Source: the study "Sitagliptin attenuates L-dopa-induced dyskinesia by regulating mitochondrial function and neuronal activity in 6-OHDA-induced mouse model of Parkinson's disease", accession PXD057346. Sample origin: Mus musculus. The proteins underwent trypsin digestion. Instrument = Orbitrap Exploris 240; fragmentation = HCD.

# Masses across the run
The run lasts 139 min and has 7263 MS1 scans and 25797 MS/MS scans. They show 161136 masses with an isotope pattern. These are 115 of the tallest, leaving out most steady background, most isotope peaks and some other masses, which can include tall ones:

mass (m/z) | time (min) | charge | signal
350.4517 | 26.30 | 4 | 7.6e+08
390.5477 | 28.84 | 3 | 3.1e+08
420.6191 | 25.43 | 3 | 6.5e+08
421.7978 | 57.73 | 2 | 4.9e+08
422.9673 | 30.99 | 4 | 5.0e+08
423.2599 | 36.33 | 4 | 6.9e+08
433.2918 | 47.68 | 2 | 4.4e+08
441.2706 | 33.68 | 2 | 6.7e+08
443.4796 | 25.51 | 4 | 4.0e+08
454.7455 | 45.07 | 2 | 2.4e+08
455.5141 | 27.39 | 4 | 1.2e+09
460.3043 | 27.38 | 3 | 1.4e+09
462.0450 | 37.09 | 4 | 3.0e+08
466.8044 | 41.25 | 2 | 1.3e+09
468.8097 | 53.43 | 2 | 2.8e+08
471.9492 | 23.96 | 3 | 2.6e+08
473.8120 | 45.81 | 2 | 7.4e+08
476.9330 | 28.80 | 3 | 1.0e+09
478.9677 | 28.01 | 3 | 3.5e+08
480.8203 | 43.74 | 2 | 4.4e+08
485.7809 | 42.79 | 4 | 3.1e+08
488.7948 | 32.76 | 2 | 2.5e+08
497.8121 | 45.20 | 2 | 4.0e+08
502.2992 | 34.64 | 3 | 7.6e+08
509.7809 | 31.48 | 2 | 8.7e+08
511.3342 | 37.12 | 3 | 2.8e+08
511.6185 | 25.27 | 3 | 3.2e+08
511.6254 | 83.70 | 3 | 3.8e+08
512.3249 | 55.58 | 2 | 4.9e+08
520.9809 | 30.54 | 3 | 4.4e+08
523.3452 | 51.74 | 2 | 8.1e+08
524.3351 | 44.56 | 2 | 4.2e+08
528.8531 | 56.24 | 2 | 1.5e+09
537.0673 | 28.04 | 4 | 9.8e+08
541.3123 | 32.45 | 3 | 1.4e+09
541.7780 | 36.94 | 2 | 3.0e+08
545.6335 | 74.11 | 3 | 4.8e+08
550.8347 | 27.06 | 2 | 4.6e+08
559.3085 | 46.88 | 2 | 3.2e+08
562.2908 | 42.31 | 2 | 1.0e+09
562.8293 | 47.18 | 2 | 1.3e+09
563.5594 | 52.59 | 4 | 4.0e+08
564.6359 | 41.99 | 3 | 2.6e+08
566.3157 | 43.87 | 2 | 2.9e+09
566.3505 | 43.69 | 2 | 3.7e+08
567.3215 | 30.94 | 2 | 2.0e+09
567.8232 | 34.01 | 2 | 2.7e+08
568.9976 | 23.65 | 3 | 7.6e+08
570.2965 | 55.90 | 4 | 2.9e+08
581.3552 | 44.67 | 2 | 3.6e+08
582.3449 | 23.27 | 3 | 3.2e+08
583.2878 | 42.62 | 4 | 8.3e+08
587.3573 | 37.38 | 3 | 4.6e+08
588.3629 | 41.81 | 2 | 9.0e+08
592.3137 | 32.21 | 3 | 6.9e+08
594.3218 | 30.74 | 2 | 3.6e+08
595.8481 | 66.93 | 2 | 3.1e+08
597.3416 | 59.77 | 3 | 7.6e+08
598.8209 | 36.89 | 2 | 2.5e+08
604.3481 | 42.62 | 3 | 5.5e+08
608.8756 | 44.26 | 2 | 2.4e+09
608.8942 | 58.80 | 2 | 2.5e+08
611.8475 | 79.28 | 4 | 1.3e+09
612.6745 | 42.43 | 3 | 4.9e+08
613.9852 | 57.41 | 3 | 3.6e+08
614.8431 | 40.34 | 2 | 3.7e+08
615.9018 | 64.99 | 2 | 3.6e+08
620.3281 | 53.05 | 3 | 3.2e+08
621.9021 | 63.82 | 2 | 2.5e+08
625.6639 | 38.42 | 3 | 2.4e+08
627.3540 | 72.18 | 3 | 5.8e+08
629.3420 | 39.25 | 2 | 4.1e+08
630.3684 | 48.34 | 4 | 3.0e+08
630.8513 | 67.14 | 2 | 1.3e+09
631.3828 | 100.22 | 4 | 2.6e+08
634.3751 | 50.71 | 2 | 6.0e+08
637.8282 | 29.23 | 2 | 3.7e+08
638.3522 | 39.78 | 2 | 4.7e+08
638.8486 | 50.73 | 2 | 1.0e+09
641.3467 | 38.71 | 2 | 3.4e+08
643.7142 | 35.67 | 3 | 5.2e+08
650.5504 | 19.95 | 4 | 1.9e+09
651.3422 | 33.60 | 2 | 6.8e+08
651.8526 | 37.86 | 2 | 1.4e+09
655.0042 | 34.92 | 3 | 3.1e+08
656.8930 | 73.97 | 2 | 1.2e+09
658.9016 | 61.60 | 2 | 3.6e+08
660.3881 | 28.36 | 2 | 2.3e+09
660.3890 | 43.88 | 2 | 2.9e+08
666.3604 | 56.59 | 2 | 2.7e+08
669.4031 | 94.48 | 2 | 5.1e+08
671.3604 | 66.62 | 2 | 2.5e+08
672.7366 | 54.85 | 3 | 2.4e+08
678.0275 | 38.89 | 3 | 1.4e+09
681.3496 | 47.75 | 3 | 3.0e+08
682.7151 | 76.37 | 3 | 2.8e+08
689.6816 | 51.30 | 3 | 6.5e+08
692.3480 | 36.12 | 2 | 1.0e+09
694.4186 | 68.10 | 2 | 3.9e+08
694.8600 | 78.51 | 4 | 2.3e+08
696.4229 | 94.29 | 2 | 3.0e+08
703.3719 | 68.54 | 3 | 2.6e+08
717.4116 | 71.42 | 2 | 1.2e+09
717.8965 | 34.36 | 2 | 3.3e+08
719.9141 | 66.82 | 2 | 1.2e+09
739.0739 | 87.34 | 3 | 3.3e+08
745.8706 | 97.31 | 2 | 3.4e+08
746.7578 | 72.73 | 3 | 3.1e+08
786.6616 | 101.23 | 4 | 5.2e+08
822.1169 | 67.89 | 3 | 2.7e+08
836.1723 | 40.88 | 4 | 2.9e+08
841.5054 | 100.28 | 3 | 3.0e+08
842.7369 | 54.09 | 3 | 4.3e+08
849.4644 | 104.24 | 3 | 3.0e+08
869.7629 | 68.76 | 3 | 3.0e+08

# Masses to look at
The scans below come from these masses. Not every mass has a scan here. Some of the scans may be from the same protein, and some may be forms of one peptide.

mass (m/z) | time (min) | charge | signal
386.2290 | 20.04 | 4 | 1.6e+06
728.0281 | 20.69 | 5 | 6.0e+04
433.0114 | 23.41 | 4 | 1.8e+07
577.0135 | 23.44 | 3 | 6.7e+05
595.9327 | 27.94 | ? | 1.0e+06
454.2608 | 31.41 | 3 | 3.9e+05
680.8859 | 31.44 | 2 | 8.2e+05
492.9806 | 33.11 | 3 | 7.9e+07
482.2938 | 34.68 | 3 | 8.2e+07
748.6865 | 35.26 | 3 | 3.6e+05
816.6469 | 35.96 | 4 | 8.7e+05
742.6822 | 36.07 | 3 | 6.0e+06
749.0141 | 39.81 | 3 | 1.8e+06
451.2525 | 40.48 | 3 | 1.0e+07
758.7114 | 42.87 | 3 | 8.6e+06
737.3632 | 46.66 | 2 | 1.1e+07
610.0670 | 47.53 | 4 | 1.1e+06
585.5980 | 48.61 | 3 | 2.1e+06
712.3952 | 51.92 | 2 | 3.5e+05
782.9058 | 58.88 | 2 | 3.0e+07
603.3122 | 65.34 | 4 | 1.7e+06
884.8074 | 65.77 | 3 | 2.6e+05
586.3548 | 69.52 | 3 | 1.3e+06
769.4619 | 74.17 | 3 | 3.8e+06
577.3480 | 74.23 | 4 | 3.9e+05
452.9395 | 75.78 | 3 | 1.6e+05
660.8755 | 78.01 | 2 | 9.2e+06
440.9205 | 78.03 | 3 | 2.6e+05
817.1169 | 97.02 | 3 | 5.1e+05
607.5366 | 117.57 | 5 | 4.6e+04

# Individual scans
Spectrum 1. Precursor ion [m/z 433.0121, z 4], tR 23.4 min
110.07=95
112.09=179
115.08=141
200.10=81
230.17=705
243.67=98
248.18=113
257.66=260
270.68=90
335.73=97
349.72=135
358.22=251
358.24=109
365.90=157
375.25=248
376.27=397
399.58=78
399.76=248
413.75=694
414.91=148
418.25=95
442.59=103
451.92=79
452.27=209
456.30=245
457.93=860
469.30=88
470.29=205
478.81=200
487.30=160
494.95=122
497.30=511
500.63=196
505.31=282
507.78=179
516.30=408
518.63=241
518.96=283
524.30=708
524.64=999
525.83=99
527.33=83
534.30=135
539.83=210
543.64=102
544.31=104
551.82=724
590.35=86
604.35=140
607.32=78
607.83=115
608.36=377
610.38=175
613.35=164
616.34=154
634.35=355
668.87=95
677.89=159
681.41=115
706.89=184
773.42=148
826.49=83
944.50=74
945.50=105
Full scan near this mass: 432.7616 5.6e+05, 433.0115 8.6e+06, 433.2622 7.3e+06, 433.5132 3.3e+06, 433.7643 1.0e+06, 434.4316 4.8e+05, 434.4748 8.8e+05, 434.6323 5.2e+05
Ranking: {"[+229.1629]-QRLAQIREEK[+229.1629]": "confident"}
Marked peaks: {"112.09": "imm(R-NH3)", "200.10": "internal AQ", "230.17": "intact tag", "257.66": "b2²⁺", "349.72": "b4²⁺", "358.22": "b1", "365.90": "b7³⁺", "376.27": "y1", "413.75": "b5²⁺", "451.92": "b9³⁺", "452.27": "y5²⁺", "470.29": "b6²⁺", "487.30": "y2-H2O", "497.30": "b2-NH3", "505.31": "y2", "507.78": "y6-NH3²⁺", "516.30": "y6²⁺", "539.83": "b7-NH3²⁺", "551.82": "y7²⁺", "604.35": "b8-NH3²⁺", "608.36": "y8²⁺", "610.38": "b3-NH3", "616.34": "y3-H2O", "634.35": "y3", "668.87": "b9-NH3²⁺", "677.89": "y9-NH3²⁺", "681.41": "b4-NH3", "773.42": "y4-NH3", "826.49": "b5"}

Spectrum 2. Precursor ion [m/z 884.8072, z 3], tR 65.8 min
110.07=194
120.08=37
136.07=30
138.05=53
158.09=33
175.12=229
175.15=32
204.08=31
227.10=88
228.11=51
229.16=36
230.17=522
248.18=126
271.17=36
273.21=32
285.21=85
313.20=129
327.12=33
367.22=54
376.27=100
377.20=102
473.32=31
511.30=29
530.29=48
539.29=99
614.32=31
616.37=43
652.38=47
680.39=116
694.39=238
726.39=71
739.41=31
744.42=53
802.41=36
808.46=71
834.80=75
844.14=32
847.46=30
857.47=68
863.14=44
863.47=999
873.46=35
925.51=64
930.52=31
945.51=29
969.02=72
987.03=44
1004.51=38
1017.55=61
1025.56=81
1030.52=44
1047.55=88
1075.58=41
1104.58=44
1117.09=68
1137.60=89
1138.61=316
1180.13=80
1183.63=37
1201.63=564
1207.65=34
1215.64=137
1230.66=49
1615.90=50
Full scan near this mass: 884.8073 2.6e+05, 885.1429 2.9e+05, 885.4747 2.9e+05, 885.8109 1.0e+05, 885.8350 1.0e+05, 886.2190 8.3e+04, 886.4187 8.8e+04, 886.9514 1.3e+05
Ranking: {"[+229.1629]-M[+15.9949]PELSSFGK[+229.1629]PSSSVQGTGLIR": "confident"}
Marked peaks: {"120.08": "imm(F)", "158.09": "y1-NH3", "175.12": "y1", "230.17": "intact tag", "271.17": "y2-NH3", "377.20": "b1", "539.29": "b3-CH4SO", "616.37": "y6", "652.38": "b4-CH4SO", "726.39": "b9²⁺", "739.41": "b5-CH4SO", "744.42": "y7", "808.46": "y14²⁺", "863.47": "parent-CH4SO³⁺", "925.51": "y16²⁺", "930.52": "y9", "969.02": "y17²⁺", "1017.55": "y10", "1025.56": "y18²⁺", "1104.58": "y11", "1138.61": "y20²⁺", "1183.63": "y12-H2O", "1201.63": "y12", "1615.90": "y14"}

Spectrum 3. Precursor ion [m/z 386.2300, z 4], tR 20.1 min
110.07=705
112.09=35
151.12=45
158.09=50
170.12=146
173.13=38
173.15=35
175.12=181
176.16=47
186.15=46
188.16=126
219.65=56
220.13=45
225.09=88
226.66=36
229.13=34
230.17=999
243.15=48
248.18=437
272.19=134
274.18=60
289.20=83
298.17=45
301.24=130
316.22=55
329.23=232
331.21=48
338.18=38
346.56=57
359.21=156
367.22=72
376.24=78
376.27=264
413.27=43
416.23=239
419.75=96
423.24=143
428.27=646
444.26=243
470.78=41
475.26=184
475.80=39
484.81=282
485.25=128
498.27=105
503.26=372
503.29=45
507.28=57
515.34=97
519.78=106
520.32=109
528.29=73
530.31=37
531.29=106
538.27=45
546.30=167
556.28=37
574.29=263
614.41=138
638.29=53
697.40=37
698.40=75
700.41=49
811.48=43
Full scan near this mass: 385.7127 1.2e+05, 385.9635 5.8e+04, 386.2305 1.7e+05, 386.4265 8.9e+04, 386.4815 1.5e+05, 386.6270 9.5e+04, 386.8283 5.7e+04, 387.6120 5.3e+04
Ranking: {"[+229.1629]-EGSALSHVRK[+229.1629]": "confident"}
Marked peaks: {"110.07": "imm(H)", "112.09": "imm(R-NH3)", "225.09": "internal SH", "230.17": "intact tag", "316.22": "y3²⁺", "331.21": "a1", "338.18": "internal LSH", "359.21": "b1", "376.24": "y4-NH3²⁺", "376.27": "y1", "416.23": "b2", "419.75": "y5-NH3²⁺", "428.27": "y5²⁺", "475.26": "a3", "475.80": "y6-H2O²⁺", "484.81": "y6²⁺", "485.25": "b3-H2O", "503.26": "b3", "515.34": "y2-NH3", "520.32": "y7²⁺", "546.30": "a4", "556.28": "b4-H2O", "574.29": "b4", "614.41": "y3-NH3"}

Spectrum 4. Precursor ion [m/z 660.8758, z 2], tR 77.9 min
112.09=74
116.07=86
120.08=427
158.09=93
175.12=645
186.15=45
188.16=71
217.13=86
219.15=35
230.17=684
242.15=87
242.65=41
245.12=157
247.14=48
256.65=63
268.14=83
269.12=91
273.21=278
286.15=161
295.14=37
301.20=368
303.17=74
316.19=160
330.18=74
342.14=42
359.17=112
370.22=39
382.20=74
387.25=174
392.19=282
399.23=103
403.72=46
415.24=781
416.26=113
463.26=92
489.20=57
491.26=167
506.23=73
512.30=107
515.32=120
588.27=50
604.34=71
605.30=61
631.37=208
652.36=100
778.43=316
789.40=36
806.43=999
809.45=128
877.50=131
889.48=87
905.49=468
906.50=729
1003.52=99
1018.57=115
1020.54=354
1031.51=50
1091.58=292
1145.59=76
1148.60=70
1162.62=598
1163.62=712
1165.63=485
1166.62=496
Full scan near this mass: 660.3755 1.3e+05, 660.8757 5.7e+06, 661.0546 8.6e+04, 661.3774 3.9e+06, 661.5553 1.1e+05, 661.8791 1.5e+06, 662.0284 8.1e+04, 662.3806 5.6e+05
Ranking: {"[+229.1629]-ANPFFVLQR": "confident"}
Marked peaks: {"112.09": "imm(R-NH3)", "120.08": "imm(F)", "158.09": "y1-NH3", "175.12": "y1", "217.13": "internal PF-CO", "219.15": "internal FV-CO", "230.17": "intact tag", "242.15": "internal LQ", "245.12": "internal PF", "247.14": "internal FV", "273.21": "a1", "286.15": "y2-NH3", "295.14": "internal FF", "301.20": "b1", "303.17": "y2", "359.17": "internal NPF", "387.25": "a2", "392.19": "internal PFF", "399.23": "y3-NH3", "415.24": "b2", "416.26": "y3", "491.26": "internal PFFV", "506.23": "internal NPFF", "512.30": "b3", "515.32": "y4", "604.34": "internal PFFVL", "652.36": "parent-NH3²⁺", "778.43": "a5", "789.40": "b5-NH3", "806.43": "b5", "809.45": "y6", "877.50": "a6", "889.48": "y7-NH3", "905.49": "b6", "906.50": "y7", "1003.52": "y8-NH3", "1018.57": "b7", "1020.54": "y8"}

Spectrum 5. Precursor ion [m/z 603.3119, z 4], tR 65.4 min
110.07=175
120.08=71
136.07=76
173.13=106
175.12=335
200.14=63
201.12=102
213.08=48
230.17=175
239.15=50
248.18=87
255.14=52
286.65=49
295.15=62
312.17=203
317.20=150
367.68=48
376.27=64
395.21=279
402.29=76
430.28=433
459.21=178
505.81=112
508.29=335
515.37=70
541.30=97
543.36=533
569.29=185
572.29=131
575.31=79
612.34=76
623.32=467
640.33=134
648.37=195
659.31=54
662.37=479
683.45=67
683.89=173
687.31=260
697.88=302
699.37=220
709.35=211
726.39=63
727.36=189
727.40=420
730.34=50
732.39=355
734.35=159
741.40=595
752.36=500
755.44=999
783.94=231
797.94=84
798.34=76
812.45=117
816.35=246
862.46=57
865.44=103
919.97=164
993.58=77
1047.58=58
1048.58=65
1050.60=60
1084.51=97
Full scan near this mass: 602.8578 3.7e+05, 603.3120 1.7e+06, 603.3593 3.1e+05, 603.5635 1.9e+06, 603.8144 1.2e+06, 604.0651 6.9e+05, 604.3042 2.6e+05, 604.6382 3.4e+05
Ranking: {"[+229.1629]-SLLPDVRPSEASLEDIM[+15.9949]HR": "confident"}
Marked peaks: {"110.07": "imm(H)", "173.13": "internal SL-CO", "175.12": "y1", "201.12": "internal SL", "213.08": "internal PD", "230.17": "intact tag", "286.65": "y4²⁺", "295.15": "y2-NH3", "312.17": "y2", "317.20": "b1", "395.21": "y3-CH4SO", "402.29": "a2", "430.28": "b2", "459.21": "y3", "505.81": "b7²⁺", "508.29": "y4-CH4SO", "515.37": "a3", "543.36": "b3", "572.29": "y4", "623.32": "y5-CH4SO", "662.37": "b10²⁺", "687.31": "y5", "697.88": "b11²⁺", "732.39": "b12-H2O²⁺", "741.40": "b12²⁺", "752.36": "y6-CH4SO", "755.44": "b5", "797.94": "b13²⁺", "798.34": "y6-H2O", "816.35": "y6", "862.46": "b14²⁺", "865.44": "y7-CH4SO", "919.97": "b15²⁺", "993.58": "b7-NH3"}

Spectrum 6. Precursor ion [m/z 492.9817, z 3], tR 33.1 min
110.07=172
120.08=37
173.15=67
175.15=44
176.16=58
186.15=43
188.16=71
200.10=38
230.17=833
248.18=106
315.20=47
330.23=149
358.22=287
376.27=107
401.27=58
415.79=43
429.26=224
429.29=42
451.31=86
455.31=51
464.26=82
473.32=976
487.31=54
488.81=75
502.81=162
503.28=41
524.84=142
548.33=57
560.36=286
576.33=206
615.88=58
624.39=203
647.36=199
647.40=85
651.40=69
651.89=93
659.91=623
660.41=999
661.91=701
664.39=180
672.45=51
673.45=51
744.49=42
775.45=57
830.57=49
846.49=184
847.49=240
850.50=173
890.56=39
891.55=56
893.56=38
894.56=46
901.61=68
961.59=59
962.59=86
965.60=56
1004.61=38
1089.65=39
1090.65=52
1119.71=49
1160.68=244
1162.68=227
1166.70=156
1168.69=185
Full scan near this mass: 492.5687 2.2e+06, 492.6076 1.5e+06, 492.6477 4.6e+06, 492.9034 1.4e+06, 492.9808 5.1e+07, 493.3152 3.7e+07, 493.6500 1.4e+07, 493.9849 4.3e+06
Ranking: {"[+229.1629]-QAFAK[+229.1629]PK[+229.1629]": "confident"}
Marked peaks: {"120.08": "imm(F)", "230.17": "intact tag", "330.23": "a1", "358.22": "b1", "376.27": "y1", "401.27": "a2", "415.79": "y3²⁺", "429.26": "b2", "451.31": "y4²⁺", "455.31": "y2-H2O", "473.32": "y2", "487.31": "parent-NH3³⁺", "502.81": "b5²⁺", "524.84": "y5²⁺", "548.33": "a3", "560.36": "y6²⁺", "576.33": "b3", "647.36": "b4", "647.40": "internal AFAK[+229.1629]", "830.57": "y3", "901.61": "y4", "1004.61": "b5", "1119.71": "y6"}

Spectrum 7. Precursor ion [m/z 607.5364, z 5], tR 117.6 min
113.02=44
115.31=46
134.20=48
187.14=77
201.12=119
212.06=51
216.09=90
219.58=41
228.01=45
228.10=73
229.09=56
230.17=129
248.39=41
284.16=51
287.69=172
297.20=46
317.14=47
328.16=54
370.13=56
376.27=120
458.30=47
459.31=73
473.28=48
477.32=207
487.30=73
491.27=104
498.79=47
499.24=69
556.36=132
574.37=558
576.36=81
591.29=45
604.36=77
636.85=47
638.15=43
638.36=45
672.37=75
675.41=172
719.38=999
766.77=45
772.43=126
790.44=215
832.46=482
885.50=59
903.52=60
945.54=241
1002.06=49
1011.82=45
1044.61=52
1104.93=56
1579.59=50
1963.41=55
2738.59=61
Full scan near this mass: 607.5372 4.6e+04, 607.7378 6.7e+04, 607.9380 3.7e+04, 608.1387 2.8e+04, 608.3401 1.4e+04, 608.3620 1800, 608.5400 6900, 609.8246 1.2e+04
Ranking: {"[+229.1629]-FGGIDILVNNASAISLTNTLDTPTK[+229.1629]": "confident"}
Marked peaks: {"201.12": "internal IS", "216.09": "internal TN", "229.09": "internal NN", "230.17": "intact tag", "287.69": "y3²⁺", "317.14": "internal TNT", "328.16": "internal VNN", "376.27": "y1", "459.31": "y2-H2O", "477.32": "y2", "491.27": "b3", "556.36": "y3-H2O", "574.37": "y3", "576.36": "a4", "604.36": "b4", "675.41": "y4", "719.38": "b5", "772.43": "y5-H2O", "790.44": "y5", "832.46": "b6", "885.50": "y6-H2O", "903.52": "y6", "945.54": "b7", "1044.61": "b8"}

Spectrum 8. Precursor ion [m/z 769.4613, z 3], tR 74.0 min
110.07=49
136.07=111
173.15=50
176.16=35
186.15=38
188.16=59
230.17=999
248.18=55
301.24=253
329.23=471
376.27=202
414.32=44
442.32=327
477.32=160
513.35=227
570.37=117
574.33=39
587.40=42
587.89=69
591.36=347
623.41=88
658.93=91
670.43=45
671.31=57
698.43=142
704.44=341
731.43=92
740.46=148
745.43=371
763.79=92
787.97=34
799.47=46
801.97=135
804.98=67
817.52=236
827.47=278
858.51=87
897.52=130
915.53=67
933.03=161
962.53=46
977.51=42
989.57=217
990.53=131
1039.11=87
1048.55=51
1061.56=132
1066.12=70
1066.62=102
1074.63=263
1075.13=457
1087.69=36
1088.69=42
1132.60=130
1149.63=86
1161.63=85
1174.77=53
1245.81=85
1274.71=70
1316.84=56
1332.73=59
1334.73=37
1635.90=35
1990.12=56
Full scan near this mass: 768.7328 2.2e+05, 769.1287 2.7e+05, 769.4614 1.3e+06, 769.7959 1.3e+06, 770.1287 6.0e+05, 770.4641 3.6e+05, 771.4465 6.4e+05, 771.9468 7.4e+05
Ranking: {"[+229.1629]-VLAGQEYAAK[+229.1629]IINTK[+229.1629]": "confident"}
Marked peaks: {"136.07": "imm(Y)", "230.17": "intact tag", "301.24": "a1", "329.23": "b1", "376.27": "y1", "414.32": "a2", "442.32": "b2", "477.32": "y2", "513.35": "b3", "570.37": "b4", "574.33": "y3-NH3", "587.89": "y6²⁺", "591.36": "y3", "623.41": "y7²⁺", "658.93": "y8²⁺", "670.43": "a5", "698.43": "b5", "704.44": "y4", "740.46": "y9²⁺", "745.43": "b10²⁺", "763.79": "parent-NH3³⁺", "799.47": "a6", "801.97": "b11²⁺", "804.98": "y10²⁺", "817.52": "y5", "827.47": "b6", "858.51": "b12²⁺", "897.52": "y12²⁺", "915.53": "b13²⁺", "933.03": "y13²⁺", "962.53": "a7", "989.57": "y14²⁺", "990.53": "b7", "1061.56": "b8", "1132.60": "b9", "1174.77": "y6", "1245.81": "y7", "1316.84": "y8"}

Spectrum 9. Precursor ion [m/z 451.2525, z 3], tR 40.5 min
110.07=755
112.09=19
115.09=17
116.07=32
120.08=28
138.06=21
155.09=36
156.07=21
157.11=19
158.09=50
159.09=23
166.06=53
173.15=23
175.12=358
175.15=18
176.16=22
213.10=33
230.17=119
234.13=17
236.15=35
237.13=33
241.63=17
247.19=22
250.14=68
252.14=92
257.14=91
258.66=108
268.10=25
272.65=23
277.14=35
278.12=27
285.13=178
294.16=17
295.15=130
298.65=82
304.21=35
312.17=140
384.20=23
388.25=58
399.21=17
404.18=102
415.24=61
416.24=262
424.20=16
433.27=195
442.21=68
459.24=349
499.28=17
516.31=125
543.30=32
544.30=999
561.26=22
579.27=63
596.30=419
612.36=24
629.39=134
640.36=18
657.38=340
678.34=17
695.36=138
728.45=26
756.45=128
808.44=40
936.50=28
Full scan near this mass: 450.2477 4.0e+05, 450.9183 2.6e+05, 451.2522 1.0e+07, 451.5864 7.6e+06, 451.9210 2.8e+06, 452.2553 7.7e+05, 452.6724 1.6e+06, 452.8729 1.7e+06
Ranking: {"[+229.1629]-WQIVHFHR": "confident"}
Marked peaks: {"110.07": "imm(H)", "112.09": "imm(R-NH3)", "120.08": "imm(F)", "157.11": "y1-H2O", "158.09": "y1-NH3", "159.09": "imm(W)", "175.12": "y1", "230.17": "intact tag", "237.13": "internal VH", "257.14": "internal HF-CO", "285.13": "internal HF", "294.16": "y2-H2O", "295.15": "y2-NH3", "298.65": "y4²⁺", "312.17": "y2", "384.20": "internal VHF", "388.25": "a1", "416.24": "b1", "442.21": "y3-NH3", "459.24": "y3", "516.31": "a2", "544.30": "b2", "579.27": "y4-NH3", "596.30": "y4", "629.39": "a3", "640.36": "b3-NH3", "657.38": "b3", "678.34": "y5-NH3", "695.36": "y5", "728.45": "a4", "756.45": "b4", "808.44": "y6", "936.50": "y7"}

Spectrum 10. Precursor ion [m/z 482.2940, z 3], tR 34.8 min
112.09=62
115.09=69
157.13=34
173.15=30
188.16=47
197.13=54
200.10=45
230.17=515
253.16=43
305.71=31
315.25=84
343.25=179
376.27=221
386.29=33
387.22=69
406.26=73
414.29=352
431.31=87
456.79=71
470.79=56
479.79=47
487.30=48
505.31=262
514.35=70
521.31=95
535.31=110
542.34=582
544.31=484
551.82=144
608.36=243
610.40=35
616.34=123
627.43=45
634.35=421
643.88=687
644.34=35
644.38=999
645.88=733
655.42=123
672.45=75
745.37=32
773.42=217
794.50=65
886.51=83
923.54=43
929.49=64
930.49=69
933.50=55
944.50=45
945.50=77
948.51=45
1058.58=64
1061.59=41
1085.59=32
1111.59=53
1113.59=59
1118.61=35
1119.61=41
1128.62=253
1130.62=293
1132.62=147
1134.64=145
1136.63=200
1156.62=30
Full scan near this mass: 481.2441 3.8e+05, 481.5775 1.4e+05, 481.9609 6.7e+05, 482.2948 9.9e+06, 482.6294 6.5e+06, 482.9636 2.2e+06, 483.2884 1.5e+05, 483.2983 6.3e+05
Compared with scan 1, the neutral mass is about 284.16 Da lighter. Recurring here: scan 1's y1, y2, y3 and y7²⁺. Shifted by that mass: scan 1's b5 to 542.34 (b3 here).
Ranking: {"[+229.1629]-LAQIREEK[+229.1629]": "confident"}
Marked peaks: {"112.09": "imm(R-NH3)", "230.17": "intact tag", "253.16": "y2²⁺", "315.25": "a1", "343.25": "b1", "376.27": "y1", "386.29": "a2", "387.22": "y4-NH3²⁺", "406.26": "b5²⁺", "414.29": "b2", "470.79": "b6²⁺", "487.30": "y2-H2O", "505.31": "y2", "514.35": "a3", "535.31": "b7²⁺", "542.34": "b3", "551.82": "y7²⁺", "616.34": "y3-H2O", "627.43": "a4", "634.35": "y3", "655.42": "b4", "773.42": "y4-NH3", "794.50": "b5-NH3", "886.51": "y5-NH3", "923.54": "b6-NH3", "1085.59": "y7-NH3"}

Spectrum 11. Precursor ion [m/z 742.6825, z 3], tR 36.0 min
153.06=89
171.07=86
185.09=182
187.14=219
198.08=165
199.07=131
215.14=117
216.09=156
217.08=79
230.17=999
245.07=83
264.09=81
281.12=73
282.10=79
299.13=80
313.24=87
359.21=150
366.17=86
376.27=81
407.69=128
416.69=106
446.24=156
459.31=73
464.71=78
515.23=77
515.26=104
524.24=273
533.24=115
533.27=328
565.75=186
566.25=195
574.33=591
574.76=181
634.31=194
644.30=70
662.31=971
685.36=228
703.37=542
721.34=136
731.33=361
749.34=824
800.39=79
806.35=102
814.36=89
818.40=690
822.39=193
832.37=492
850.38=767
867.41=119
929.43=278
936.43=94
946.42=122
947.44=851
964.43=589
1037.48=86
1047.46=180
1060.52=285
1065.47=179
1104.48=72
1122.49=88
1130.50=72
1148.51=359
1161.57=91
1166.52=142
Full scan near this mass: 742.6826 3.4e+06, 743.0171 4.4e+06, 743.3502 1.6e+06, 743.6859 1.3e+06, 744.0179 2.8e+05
Ranking: {"[+229.1629]-ESSESTNTTIEDEDT[-18.0106]K[+229.1629]": "leaning", "[+229.1629]-ESSESTNTTIEDED[-18.0106]TK[+229.1629]": "doubtful"}
Marked peaks for the first candidate: {"171.07": "internal DT[-18.0106]-CO", "187.14": "internal TI-CO", "198.08": "internal TN-H2O", "199.07": "internal DT[-18.0106]", "215.14": "internal TI", "216.09": "internal TN", "217.08": "internal SE", "230.17": "intact tag", "245.07": "internal ED", "359.21": "b1", "376.27": "y1", "446.24": "b2", "459.31": "y2", "515.26": "b3-H2O", "533.27": "b3", "574.33": "y3", "634.31": "a4", "644.30": "b4-H2O", "662.31": "b4", "685.36": "y4-H2O", "703.37": "y4", "721.34": "a5", "731.33": "b5-H2O", "749.34": "b5", "800.39": "y5-H2O", "818.40": "y5", "822.39": "a6", "832.37": "b6-H2O", "850.38": "b6", "929.43": "y6-H2O", "936.43": "a7", "946.42": "b7-H2O", "947.44": "y6", "964.43": "b7", "1037.48": "a8", "1047.46": "b8-H2O", "1060.52": "y7", "1065.47": "b8", "1148.51": "b9-H2O", "1161.57": "y8", "1166.52": "b9"}

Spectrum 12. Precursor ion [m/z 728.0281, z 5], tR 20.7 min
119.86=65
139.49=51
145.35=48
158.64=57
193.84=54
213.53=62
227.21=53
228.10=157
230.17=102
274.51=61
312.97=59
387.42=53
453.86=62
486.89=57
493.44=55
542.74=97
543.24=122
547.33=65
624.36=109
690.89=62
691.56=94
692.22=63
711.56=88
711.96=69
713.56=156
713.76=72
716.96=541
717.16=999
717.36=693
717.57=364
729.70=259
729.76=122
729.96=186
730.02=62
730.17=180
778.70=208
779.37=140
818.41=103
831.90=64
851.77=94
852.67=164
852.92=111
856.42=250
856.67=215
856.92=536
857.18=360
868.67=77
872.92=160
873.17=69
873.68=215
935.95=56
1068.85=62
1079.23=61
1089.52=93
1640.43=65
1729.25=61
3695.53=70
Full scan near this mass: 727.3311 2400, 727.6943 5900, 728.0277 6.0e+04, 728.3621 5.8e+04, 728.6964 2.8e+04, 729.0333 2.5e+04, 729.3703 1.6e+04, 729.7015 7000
Ranking: none found

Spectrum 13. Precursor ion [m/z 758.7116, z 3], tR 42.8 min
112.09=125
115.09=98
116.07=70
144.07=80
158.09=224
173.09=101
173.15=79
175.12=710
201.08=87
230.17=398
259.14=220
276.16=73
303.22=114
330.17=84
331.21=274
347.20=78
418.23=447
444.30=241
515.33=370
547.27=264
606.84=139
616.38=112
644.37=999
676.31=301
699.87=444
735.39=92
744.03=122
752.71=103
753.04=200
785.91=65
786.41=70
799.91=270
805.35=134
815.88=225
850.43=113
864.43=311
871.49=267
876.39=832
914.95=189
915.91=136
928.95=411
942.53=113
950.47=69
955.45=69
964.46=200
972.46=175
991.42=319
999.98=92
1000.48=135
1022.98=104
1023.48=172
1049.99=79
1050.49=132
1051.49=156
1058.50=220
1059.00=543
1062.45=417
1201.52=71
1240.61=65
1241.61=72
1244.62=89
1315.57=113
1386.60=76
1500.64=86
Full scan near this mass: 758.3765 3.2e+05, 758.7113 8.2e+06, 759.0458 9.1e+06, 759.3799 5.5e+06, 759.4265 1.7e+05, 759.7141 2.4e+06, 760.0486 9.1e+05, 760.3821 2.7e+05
Ranking: {"[+229.1629]-TLAEINANRADAEEEAATR": "confident"}
Marked peaks: {"112.09": "imm(R-NH3)", "158.09": "y1-NH3", "173.09": "internal AT", "175.12": "y1", "201.08": "internal AE", "230.17": "intact tag", "259.14": "y2-NH3", "276.16": "y2", "303.22": "a1", "330.17": "y3-NH3", "331.21": "b1", "347.20": "y3", "418.23": "y4", "444.30": "b2", "515.33": "b3", "547.27": "y5", "606.84": "b9²⁺", "616.38": "a4", "644.37": "b4", "676.31": "y6", "699.87": "b11²⁺", "735.39": "b12²⁺", "752.71": "parent-H2O³⁺", "753.04": "parent-NH3³⁺", "799.91": "b13²⁺", "805.35": "y7", "815.88": "y15²⁺", "864.43": "b14²⁺", "871.49": "b6", "876.39": "y8", "915.91": "y17²⁺", "928.95": "b15²⁺", "942.53": "b7", "964.46": "b16²⁺", "972.46": "y18²⁺", "991.42": "y9", "999.98": "b17²⁺", "1000.48": "b17²⁺ M+1", "1062.45": "y10", "1201.52": "y11-NH3", "1315.57": "y12-NH3", "1386.60": "y13-NH3", "1500.64": "y14-NH3"}

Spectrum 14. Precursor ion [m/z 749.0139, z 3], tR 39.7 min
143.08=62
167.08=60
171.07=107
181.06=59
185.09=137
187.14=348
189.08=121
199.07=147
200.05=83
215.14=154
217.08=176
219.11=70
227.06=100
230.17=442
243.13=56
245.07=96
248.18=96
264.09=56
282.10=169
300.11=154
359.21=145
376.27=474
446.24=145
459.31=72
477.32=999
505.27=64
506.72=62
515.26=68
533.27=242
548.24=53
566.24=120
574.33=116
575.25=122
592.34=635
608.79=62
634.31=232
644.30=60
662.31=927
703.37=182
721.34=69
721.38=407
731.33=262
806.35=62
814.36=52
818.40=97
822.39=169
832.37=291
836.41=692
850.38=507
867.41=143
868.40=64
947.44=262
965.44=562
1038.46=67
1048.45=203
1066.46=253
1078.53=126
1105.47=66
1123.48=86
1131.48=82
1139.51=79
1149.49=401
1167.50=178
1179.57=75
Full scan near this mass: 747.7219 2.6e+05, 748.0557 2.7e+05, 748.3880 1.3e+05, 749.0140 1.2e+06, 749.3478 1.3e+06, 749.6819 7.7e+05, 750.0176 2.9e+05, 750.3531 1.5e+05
Ranking: {"[+229.1629]-ESSESTN[+0.9840]TTIEDEDTK[+229.1629]": "fairly confident"}
Marked peaks: {"171.07": "internal ST-H2O", "187.14": "internal TI-CO", "189.08": "internal ST", "199.07": "internal SE-H2O", "215.14": "internal TI", "217.08": "internal SE", "227.06": "internal ED-H2O", "230.17": "intact tag", "243.13": "internal IE", "245.07": "internal ED", "359.21": "b1", "376.27": "y1", "446.24": "b2", "459.31": "y2-H2O", "477.32": "y2", "505.27": "a3", "515.26": "b3-H2O", "533.27": "b3", "574.33": "y3-H2O", "592.34": "y3", "634.31": "a4", "644.30": "b4-H2O", "662.31": "b4", "703.37": "y4-H2O", "721.38": "y4", "731.33": "b5-H2O", "818.40": "y5-H2O", "822.39": "a6", "832.37": "b6-H2O", "836.41": "y5", "850.38": "b6", "947.44": "y6-H2O", "965.44": "y6", "1038.46": "a8", "1048.45": "b8-H2O", "1066.46": "b8", "1078.53": "y7", "1139.51": "a9", "1149.49": "b9-H2O", "1167.50": "b9", "1179.57": "y8"}

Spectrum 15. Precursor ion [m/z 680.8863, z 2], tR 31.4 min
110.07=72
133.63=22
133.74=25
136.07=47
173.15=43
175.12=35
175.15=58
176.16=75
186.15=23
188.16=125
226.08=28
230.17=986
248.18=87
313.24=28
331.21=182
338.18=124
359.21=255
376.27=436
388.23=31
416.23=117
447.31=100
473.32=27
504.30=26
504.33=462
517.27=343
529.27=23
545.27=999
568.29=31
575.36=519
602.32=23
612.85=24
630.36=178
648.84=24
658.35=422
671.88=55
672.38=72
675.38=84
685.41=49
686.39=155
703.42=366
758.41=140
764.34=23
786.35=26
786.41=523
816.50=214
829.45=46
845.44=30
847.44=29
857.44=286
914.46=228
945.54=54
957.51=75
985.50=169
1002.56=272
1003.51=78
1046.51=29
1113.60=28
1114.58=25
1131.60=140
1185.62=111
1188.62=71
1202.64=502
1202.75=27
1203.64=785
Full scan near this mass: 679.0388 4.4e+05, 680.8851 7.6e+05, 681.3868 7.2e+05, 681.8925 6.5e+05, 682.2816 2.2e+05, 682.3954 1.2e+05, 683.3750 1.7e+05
Ranking: {"[+229.1629]-EGEIQAGAK[+229.1629]": "confident"}
Marked peaks: {"230.17": "intact tag", "331.21": "a1", "359.21": "b1", "376.27": "y1", "388.23": "a2", "416.23": "b2", "447.31": "y2", "504.33": "y3", "517.27": "a3", "545.27": "b3", "575.36": "y4", "630.36": "a4", "658.35": "b4", "671.88": "parent-H2O²⁺", "672.38": "parent-NH3²⁺", "686.39": "y5-NH3", "703.42": "y5", "758.41": "a5", "786.41": "b5", "816.50": "y6", "829.45": "a6", "857.44": "b6", "914.46": "b7", "945.54": "y7", "957.51": "a8", "985.50": "b8", "1002.56": "y8"}

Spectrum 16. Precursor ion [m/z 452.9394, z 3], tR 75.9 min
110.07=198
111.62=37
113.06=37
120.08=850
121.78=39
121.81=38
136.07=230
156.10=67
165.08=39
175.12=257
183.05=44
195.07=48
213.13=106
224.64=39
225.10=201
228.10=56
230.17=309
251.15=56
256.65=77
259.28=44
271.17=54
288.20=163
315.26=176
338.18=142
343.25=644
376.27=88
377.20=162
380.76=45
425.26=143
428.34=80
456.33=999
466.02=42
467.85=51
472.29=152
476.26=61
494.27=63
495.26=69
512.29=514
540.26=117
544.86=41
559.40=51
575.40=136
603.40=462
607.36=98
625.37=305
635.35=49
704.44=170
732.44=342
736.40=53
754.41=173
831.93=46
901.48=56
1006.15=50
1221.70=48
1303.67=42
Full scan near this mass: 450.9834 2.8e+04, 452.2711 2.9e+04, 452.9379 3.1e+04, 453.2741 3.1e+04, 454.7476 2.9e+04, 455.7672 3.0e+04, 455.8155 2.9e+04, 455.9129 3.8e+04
Ranking: {"[+229.1629]-LLFEISHLR": "confident"}
Marked peaks: {"110.07": "imm(H)", "120.08": "imm(F)", "175.12": "y1", "213.13": "y3²⁺", "225.10": "internal SH", "230.17": "intact tag", "251.15": "internal HL", "256.65": "y4²⁺", "271.17": "y2-NH3", "288.20": "y2", "315.26": "a1", "338.18": "internal ISH", "343.25": "b1", "425.26": "y3", "428.34": "a2", "456.33": "b2", "494.27": "y4-H2O", "495.26": "y4-NH3", "512.29": "y4", "575.40": "a3", "603.40": "b3", "607.36": "y5-H2O", "625.37": "y5", "704.44": "a4", "732.44": "b4", "736.40": "y6-H2O", "754.41": "y6", "901.48": "y7"}

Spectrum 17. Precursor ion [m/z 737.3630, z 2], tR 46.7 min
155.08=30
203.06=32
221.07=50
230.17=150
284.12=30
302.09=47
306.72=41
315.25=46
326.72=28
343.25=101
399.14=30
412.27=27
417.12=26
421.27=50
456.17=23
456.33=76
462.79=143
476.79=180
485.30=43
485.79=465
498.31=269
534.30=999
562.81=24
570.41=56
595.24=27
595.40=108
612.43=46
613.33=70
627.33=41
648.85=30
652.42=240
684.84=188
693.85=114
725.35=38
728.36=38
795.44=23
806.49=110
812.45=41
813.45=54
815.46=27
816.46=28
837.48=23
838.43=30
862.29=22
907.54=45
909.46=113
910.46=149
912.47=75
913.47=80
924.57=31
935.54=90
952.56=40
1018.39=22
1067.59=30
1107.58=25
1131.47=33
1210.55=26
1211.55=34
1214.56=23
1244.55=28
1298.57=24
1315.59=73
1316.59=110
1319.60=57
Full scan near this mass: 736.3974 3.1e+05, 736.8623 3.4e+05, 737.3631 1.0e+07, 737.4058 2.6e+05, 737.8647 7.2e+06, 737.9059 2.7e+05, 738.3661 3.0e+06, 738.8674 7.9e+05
Ranking: {"[+229.1629]-LIRGPGEN[+0.9840]GEDS": "confident"}
Marked peaks: {"155.08": "internal GP", "203.06": "y2-H2O", "221.07": "y2", "230.17": "intact tag", "284.12": "internal PGE", "302.09": "internal GEN[+0.9840]", "315.25": "a1", "343.25": "b1", "399.14": "internal PGEN[+0.9840]", "412.27": "b6²⁺", "417.12": "internal N[+0.9840]GED", "456.17": "internal PGEN[+0.9840]G", "456.33": "b2", "476.79": "b7²⁺", "534.30": "b8²⁺", "562.81": "b9²⁺", "595.40": "b3-NH3", "612.43": "b3", "627.33": "b10²⁺", "652.42": "b4-NH3", "684.84": "b11²⁺", "728.36": "parent-H2O²⁺", "806.49": "b6-NH3", "862.29": "y9", "924.57": "a7", "935.54": "b7-NH3", "952.56": "b7", "1018.39": "y10", "1067.59": "b8", "1107.58": "b9-NH3", "1131.47": "y11"}

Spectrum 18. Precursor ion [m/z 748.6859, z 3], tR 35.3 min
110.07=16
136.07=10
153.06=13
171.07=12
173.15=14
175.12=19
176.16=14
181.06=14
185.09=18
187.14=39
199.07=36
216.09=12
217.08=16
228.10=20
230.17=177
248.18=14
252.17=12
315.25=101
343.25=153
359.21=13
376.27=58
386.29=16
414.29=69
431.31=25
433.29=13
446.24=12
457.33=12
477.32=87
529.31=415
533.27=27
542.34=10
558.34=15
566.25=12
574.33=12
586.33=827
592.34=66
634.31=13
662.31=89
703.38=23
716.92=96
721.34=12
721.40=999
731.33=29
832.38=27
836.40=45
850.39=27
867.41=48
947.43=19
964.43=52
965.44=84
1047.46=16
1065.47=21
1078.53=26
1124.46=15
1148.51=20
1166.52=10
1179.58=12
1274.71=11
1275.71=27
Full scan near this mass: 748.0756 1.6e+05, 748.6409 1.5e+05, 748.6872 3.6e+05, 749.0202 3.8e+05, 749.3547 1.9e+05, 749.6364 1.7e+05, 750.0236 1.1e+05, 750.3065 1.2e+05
Relative to scan 14, the neutral mass is about 0.98 Da lighter. The peaks in common include that scan's b6, y1, y2, y3, y5, y6, y7 and y8. Moved by the same mass: that scan's b8 to 1065.47, b9 to 1166.52.
Ranking: {"[+229.1629]-ESSESTNTTIEDEDTK[+229.1629]": "confident"}
Marked peaks: {"199.07": "internal SE-H2O", "216.09": "internal TN", "217.08": "internal SE", "230.17": "intact tag", "359.21": "b1", "376.27": "y1", "446.24": "b2", "477.32": "y2", "533.27": "b3", "574.33": "y3-H2O", "592.34": "y3", "634.31": "a4", "662.31": "b4", "703.38": "y4-H2O", "731.33": "b5-H2O", "832.38": "b6-H2O", "836.40": "y5", "850.39": "b6", "947.43": "y6-H2O", "964.43": "b7", "965.44": "y6", "1047.46": "b8-H2O", "1065.47": "b8", "1078.53": "y7", "1148.51": "b9-H2O", "1166.52": "b9", "1179.58": "y8"}

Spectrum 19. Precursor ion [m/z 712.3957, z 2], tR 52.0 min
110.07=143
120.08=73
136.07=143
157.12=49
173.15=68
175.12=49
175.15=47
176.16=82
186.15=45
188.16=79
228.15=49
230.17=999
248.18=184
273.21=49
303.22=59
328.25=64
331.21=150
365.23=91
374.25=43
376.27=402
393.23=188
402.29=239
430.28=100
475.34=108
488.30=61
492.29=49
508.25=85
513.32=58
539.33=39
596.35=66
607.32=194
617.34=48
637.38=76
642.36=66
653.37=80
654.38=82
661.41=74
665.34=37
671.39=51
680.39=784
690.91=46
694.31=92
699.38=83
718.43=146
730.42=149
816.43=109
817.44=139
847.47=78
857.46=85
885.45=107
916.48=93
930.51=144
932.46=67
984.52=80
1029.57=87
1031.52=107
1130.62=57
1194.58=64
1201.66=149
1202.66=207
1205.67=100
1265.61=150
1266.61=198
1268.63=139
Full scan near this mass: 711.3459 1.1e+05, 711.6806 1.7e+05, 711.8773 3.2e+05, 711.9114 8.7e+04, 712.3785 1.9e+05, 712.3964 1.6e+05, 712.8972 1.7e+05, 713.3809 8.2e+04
Ranking: {"[+229.1629]-TVM[+15.9949]EGWVK[+229.1629]": "confident"}
Marked peaks: {"230.17": "intact tag", "303.22": "a1", "331.21": "b1", "376.27": "y1", "402.29": "a2", "430.28": "b2", "475.34": "y2", "513.32": "b3-CH4SO", "642.36": "b4-CH4SO", "661.41": "y3", "680.39": "parent-CH4SO²⁺", "699.38": "b5-CH4SO", "718.43": "y4", "847.47": "y5", "885.45": "b6-CH4SO", "930.51": "y6-CH4SO", "984.52": "b7-CH4SO", "1029.57": "y7-CH4SO"}

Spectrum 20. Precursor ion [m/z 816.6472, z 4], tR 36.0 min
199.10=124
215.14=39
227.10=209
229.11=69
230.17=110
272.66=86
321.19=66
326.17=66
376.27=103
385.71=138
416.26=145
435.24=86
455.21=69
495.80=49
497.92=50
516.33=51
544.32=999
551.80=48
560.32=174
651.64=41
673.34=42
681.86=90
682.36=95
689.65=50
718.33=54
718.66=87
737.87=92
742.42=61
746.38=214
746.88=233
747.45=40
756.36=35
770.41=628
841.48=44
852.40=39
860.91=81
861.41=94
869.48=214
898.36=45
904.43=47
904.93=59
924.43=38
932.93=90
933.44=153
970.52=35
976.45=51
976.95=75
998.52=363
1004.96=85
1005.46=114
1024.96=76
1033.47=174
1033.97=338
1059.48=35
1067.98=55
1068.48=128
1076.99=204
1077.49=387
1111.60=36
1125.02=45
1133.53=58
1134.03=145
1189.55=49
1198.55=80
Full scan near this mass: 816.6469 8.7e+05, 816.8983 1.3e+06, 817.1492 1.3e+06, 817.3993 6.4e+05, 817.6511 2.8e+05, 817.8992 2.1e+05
Ranking: {"[+229.1629]-SVQPEVELSGGSGSGGDEGADESRGASRK[+229.1629]": "confident"}
Marked peaks: {"199.10": "internal PE-CO", "227.10": "internal PE", "229.11": "internal EV", "230.17": "intact tag", "326.17": "internal PEV", "376.27": "y1", "416.26": "b2", "455.21": "internal PEVE", "495.80": "y7²⁺", "497.92": "y12³⁺", "516.33": "a3", "544.32": "b3", "551.80": "y8-NH3²⁺", "560.32": "y8²⁺", "673.34": "y11-NH3²⁺", "681.86": "y11²⁺", "682.36": "y11²⁺ M+1", "718.33": "y21³⁺", "718.66": "y21³⁺ M+1", "737.87": "y12-NH3²⁺", "742.42": "a5", "746.38": "y12²⁺", "746.88": "y12²⁺ M+1", "747.45": "y5", "770.41": "b5", "841.48": "a6", "852.40": "y15-NH3²⁺", "860.91": "y15²⁺", "861.41": "y15²⁺ M+1", "869.48": "b6", "904.43": "y16²⁺", "904.93": "y16²⁺ M+1", "924.43": "y17-NH3²⁺", "932.93": "y17²⁺", "933.44": "y17²⁺ M+1", "970.52": "a7", "976.45": "y18²⁺", "976.95": "y18²⁺ M+1", "998.52": "b7", "1004.96": "y19²⁺", "1005.46": "y19²⁺ M+1", "1024.96": "y20-NH3²⁺", "1033.47": "y20²⁺", "1033.97": "y20²⁺ M+1", "1067.98": "y21-H2O²⁺", "1068.48": "y21-NH3²⁺", "1076.99": "y21²⁺", "1077.49": "y21²⁺ M+1", "1111.60": "b8", "1125.02": "y22-NH3²⁺", "1133.53": "y22²⁺", "1134.03": "y22²⁺ M+1", "1189.55": "y23-NH3²⁺"}

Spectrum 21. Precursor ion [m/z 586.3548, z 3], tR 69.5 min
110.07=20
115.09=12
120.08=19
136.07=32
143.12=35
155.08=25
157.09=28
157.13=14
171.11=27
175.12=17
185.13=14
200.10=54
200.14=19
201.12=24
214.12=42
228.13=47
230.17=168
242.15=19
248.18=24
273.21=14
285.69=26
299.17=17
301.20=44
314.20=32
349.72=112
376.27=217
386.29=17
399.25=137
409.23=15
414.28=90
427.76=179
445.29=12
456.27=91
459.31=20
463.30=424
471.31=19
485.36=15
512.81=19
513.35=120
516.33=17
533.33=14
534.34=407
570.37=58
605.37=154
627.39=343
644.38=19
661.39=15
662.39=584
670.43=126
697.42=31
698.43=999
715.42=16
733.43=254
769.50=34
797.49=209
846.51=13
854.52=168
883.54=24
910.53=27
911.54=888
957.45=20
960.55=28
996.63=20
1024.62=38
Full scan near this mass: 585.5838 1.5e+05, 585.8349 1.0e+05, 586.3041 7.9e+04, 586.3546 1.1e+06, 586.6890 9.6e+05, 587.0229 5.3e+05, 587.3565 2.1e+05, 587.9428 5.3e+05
Ranking: {"[+229.1629]-ALVGGAVGGLAGAASK[+229.1629]": "confident"}
Marked peaks: {"143.12": "internal AV-CO", "157.09": "internal VG", "157.13": "internal LA-CO", "171.11": "internal AV", "185.13": "internal LA", "200.10": "internal AGA", "214.12": "internal VGG", "228.13": "internal GAV", "230.17": "intact tag", "242.15": "internal GLA", "273.21": "a1", "299.17": "internal GGLA", "301.20": "b1", "376.27": "y1", "386.29": "a2", "414.28": "b2", "445.29": "y2-H2O", "463.30": "y2", "485.36": "a3", "513.35": "b3", "516.33": "y3-H2O", "534.34": "y3", "570.37": "b4", "605.37": "y4", "627.39": "b5", "644.38": "y5-H2O", "662.39": "y5", "670.43": "a6", "698.43": "b6", "715.42": "y6-H2O", "733.43": "y6", "769.50": "a7", "797.49": "b7", "846.51": "y7", "854.52": "b8", "883.54": "a9", "911.54": "b9", "960.55": "y9", "996.63": "a10", "1024.62": "b10"}

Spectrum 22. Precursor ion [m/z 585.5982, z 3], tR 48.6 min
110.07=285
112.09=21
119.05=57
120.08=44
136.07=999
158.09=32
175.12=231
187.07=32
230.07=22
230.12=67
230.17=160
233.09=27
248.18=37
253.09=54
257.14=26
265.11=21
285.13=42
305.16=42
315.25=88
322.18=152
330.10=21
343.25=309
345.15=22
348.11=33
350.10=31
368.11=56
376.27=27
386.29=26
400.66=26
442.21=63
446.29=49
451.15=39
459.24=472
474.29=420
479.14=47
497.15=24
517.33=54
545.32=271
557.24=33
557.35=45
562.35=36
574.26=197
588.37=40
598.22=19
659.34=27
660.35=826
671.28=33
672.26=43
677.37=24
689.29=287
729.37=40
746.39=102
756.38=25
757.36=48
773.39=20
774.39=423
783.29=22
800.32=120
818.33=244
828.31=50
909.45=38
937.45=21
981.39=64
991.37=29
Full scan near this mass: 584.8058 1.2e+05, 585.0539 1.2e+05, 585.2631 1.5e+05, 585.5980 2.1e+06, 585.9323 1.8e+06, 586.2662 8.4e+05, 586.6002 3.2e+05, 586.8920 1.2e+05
Ranking: {"[+229.1629]-LMADNYEDDHFR": "confident"}
Marked peaks: {"110.07": "imm(H)", "112.09": "imm(R-NH3)", "120.08": "imm(F)", "136.07": "imm(Y)", "158.09": "y1-NH3", "175.12": "y1", "187.07": "internal AD", "230.07": "internal DN", "230.12": "y3²⁺", "230.17": "intact tag", "253.09": "internal DH", "257.14": "internal HF-CO", "285.13": "internal HF", "305.16": "y2-NH3", "315.25": "a1", "322.18": "y2", "343.25": "b1", "345.15": "y5²⁺", "368.11": "internal DDH", "400.66": "y6-H2O²⁺", "442.21": "y3-NH3", "446.29": "a2", "459.24": "y3", "474.29": "b2", "497.15": "internal EDDH", "517.33": "a3", "545.32": "b3", "557.24": "y4-NH3", "574.26": "y4", "660.35": "b4", "671.28": "y5-H2O", "672.26": "y5-NH3", "689.29": "y5", "746.39": "a5", "756.38": "b5-H2O", "757.36": "b5-NH3", "774.39": "b5", "800.32": "y6-H2O", "818.33": "y6", "909.45": "a6", "937.45": "b6", "981.39": "y7"}

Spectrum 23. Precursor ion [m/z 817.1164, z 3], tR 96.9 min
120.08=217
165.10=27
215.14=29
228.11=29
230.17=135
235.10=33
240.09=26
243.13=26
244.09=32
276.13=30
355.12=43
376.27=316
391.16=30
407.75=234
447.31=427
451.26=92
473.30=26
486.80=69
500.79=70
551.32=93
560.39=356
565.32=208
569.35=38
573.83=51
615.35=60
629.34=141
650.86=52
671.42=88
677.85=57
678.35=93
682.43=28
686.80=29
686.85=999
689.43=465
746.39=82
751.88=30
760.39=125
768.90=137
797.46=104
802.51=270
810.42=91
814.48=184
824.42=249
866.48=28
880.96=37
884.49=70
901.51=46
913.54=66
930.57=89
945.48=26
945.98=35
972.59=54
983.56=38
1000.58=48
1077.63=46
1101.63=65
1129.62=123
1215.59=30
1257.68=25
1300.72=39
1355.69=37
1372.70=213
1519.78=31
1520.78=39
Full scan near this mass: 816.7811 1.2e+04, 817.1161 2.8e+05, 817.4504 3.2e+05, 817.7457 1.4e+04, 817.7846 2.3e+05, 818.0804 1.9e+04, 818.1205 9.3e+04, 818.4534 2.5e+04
Ranking: {"[+229.1629]-SRLLDSVEQDFQLEIAK[+229.1629]": "confident"}
Marked peaks: {"120.08": "imm(F)", "215.14": "internal LE-CO", "230.17": "intact tag", "243.13": "internal LE", "244.09": "internal QD", "276.13": "internal FQ", "376.27": "y1", "391.16": "internal QDF", "407.75": "b5²⁺", "447.31": "y2", "451.26": "b6²⁺", "473.30": "b2", "500.79": "b7²⁺", "560.39": "y3", "565.32": "b8²⁺", "569.35": "b3-NH3", "629.34": "b9²⁺", "671.42": "y4-H2O", "677.85": "b10-H2O²⁺", "678.35": "b10-NH3²⁺", "682.43": "b4-NH3", "686.85": "b10²⁺", "689.43": "y4", "760.39": "b11²⁺", "797.46": "b5-NH3", "802.51": "y5", "814.48": "b5", "824.42": "b12²⁺", "880.96": "b13²⁺", "884.49": "b6-NH3", "901.51": "b6", "913.54": "y6-NH3", "930.57": "y6", "945.48": "b14²⁺", "945.98": "b14²⁺ M+1", "972.59": "a7", "983.56": "b7-NH3", "1000.58": "b7", "1077.63": "y7", "1101.63": "a8", "1129.62": "b8", "1257.68": "b9", "1355.69": "b10-NH3", "1372.70": "b10", "1519.78": "b11", "1520.78": "b11 M+1"}

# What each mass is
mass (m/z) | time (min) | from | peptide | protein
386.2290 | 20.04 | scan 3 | [+229.1629]-EGSALSHVRK[+229.1629] | Lsm12
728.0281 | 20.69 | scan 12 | unknown | -
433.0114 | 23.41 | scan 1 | [+229.1629]-QRLAQIREEK[+229.1629] | Dync1i2 (or a close relative)
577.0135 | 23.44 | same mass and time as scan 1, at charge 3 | [+229.1629]-QRLAQIREEK[+229.1629] | Dync1i2 (or a close relative)
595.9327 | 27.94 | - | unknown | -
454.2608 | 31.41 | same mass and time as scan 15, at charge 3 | [+229.1629]-EGEIQAGAK[+229.1629] | Dync1i2
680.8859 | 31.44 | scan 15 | [+229.1629]-EGEIQAGAK[+229.1629] | Dync1i2
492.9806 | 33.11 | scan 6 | [+229.1629]-QAFAK[+229.1629]PK[+229.1629] | Twf2
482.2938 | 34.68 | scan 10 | [+229.1629]-LAQIREEK[+229.1629] | Dync1i2 (or a close relative)
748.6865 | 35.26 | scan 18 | [+229.1629]-ESSESTNTTIEDEDTK[+229.1629] | Camk2a
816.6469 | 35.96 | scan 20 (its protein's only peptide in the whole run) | [+229.1629]-SVQPEVELSGGSGSGGDEGADESRGASRK[+229.1629] | Nav1 (rests on one peptide)
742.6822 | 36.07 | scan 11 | [+229.1629]-ESSESTNTTIEDEDT[-18.0106]K[+229.1629] (site uncertain) | Camk2a
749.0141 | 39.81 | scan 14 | [+229.1629]-ESSESTN[+0.9840]TTIEDEDTK[+229.1629] | Camk2a
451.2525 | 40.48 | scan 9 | [+229.1629]-WQIVHFHR | Camk2a
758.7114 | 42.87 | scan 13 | [+229.1629]-TLAEINANRADAEEEAATR | Dync1i2
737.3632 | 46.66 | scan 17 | [+229.1629]-LIRGPGEN[+0.9840]GEDS | Twf2
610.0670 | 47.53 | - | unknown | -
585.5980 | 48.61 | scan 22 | [+229.1629]-LMADNYEDDHFR | Erc1
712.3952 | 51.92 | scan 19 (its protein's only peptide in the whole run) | [+229.1629]-TVM[+15.9949]EGWVK[+229.1629] | Rpp14 (rests on one peptide)
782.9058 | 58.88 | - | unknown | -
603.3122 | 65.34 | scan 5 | [+229.1629]-SLLPDVRPSEASLEDIM[+15.9949]HR | Vps13a
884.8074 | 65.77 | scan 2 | [+229.1629]-M[+15.9949]PELSSFGK[+229.1629]PSSSVQGTGLIR | Arhgap12
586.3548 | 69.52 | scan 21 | [+229.1629]-ALVGGAVGGLAGAASK[+229.1629] | Vps13a
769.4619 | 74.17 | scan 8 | [+229.1629]-VLAGQEYAAK[+229.1629]IINTK[+229.1629] | Camk2a
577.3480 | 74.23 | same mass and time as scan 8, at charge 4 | [+229.1629]-VLAGQEYAAK[+229.1629]IINTK[+229.1629] | Camk2a
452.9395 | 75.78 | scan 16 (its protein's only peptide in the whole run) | [+229.1629]-LLFEISHLR | MKIAA0357 protein (Q80U29) (rests on one peptide)
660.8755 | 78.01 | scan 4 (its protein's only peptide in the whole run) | [+229.1629]-ANPFFVLQR | Tbc1d9b (rests on one peptide)
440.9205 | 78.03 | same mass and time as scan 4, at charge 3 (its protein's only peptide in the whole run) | [+229.1629]-ANPFFVLQR | Tbc1d9b (rests on one peptide)
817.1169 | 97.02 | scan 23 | [+229.1629]-SRLLDSVEQDFQLEIAK[+229.1629] | Twf2
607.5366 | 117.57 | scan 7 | [+229.1629]-FGGIDILVNNASAISLTNTLDTPTK[+229.1629] | Hsdl2

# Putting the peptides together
- Scans 1, 10, 13 and 15: 4 peptides of Cytoplasmic dynein 1 intermediate chain 2 (Dync1i2, O88487). These scans cover residues 16-25, 230-238 and 591-609 of its 612 residues. 2 of the peptides could also come from a close relative.
- Scans 5 and 21: 2 peptides of Intermembrane lipid transfer protein VPS13A (Vps13a, Q5H8C4). These scans cover residues 684-702 and 2900-2915 of its 3166 residues.
- Scans 6, 17 and 23: 3 peptides of Twinfilin-2 (Twf2, Q9Z0P5). These scans cover residues 277-293, 321-327 and 338-349 of its 349 residues.
- Scans 8, 9, 11, 14 and 18: 3 peptides of Calcium/calmodulin-dependent protein kinase type II subunit alpha (Camk2a, P11798). These scans cover residues 33-47, 329-344 and 462-469 of its 478 residues.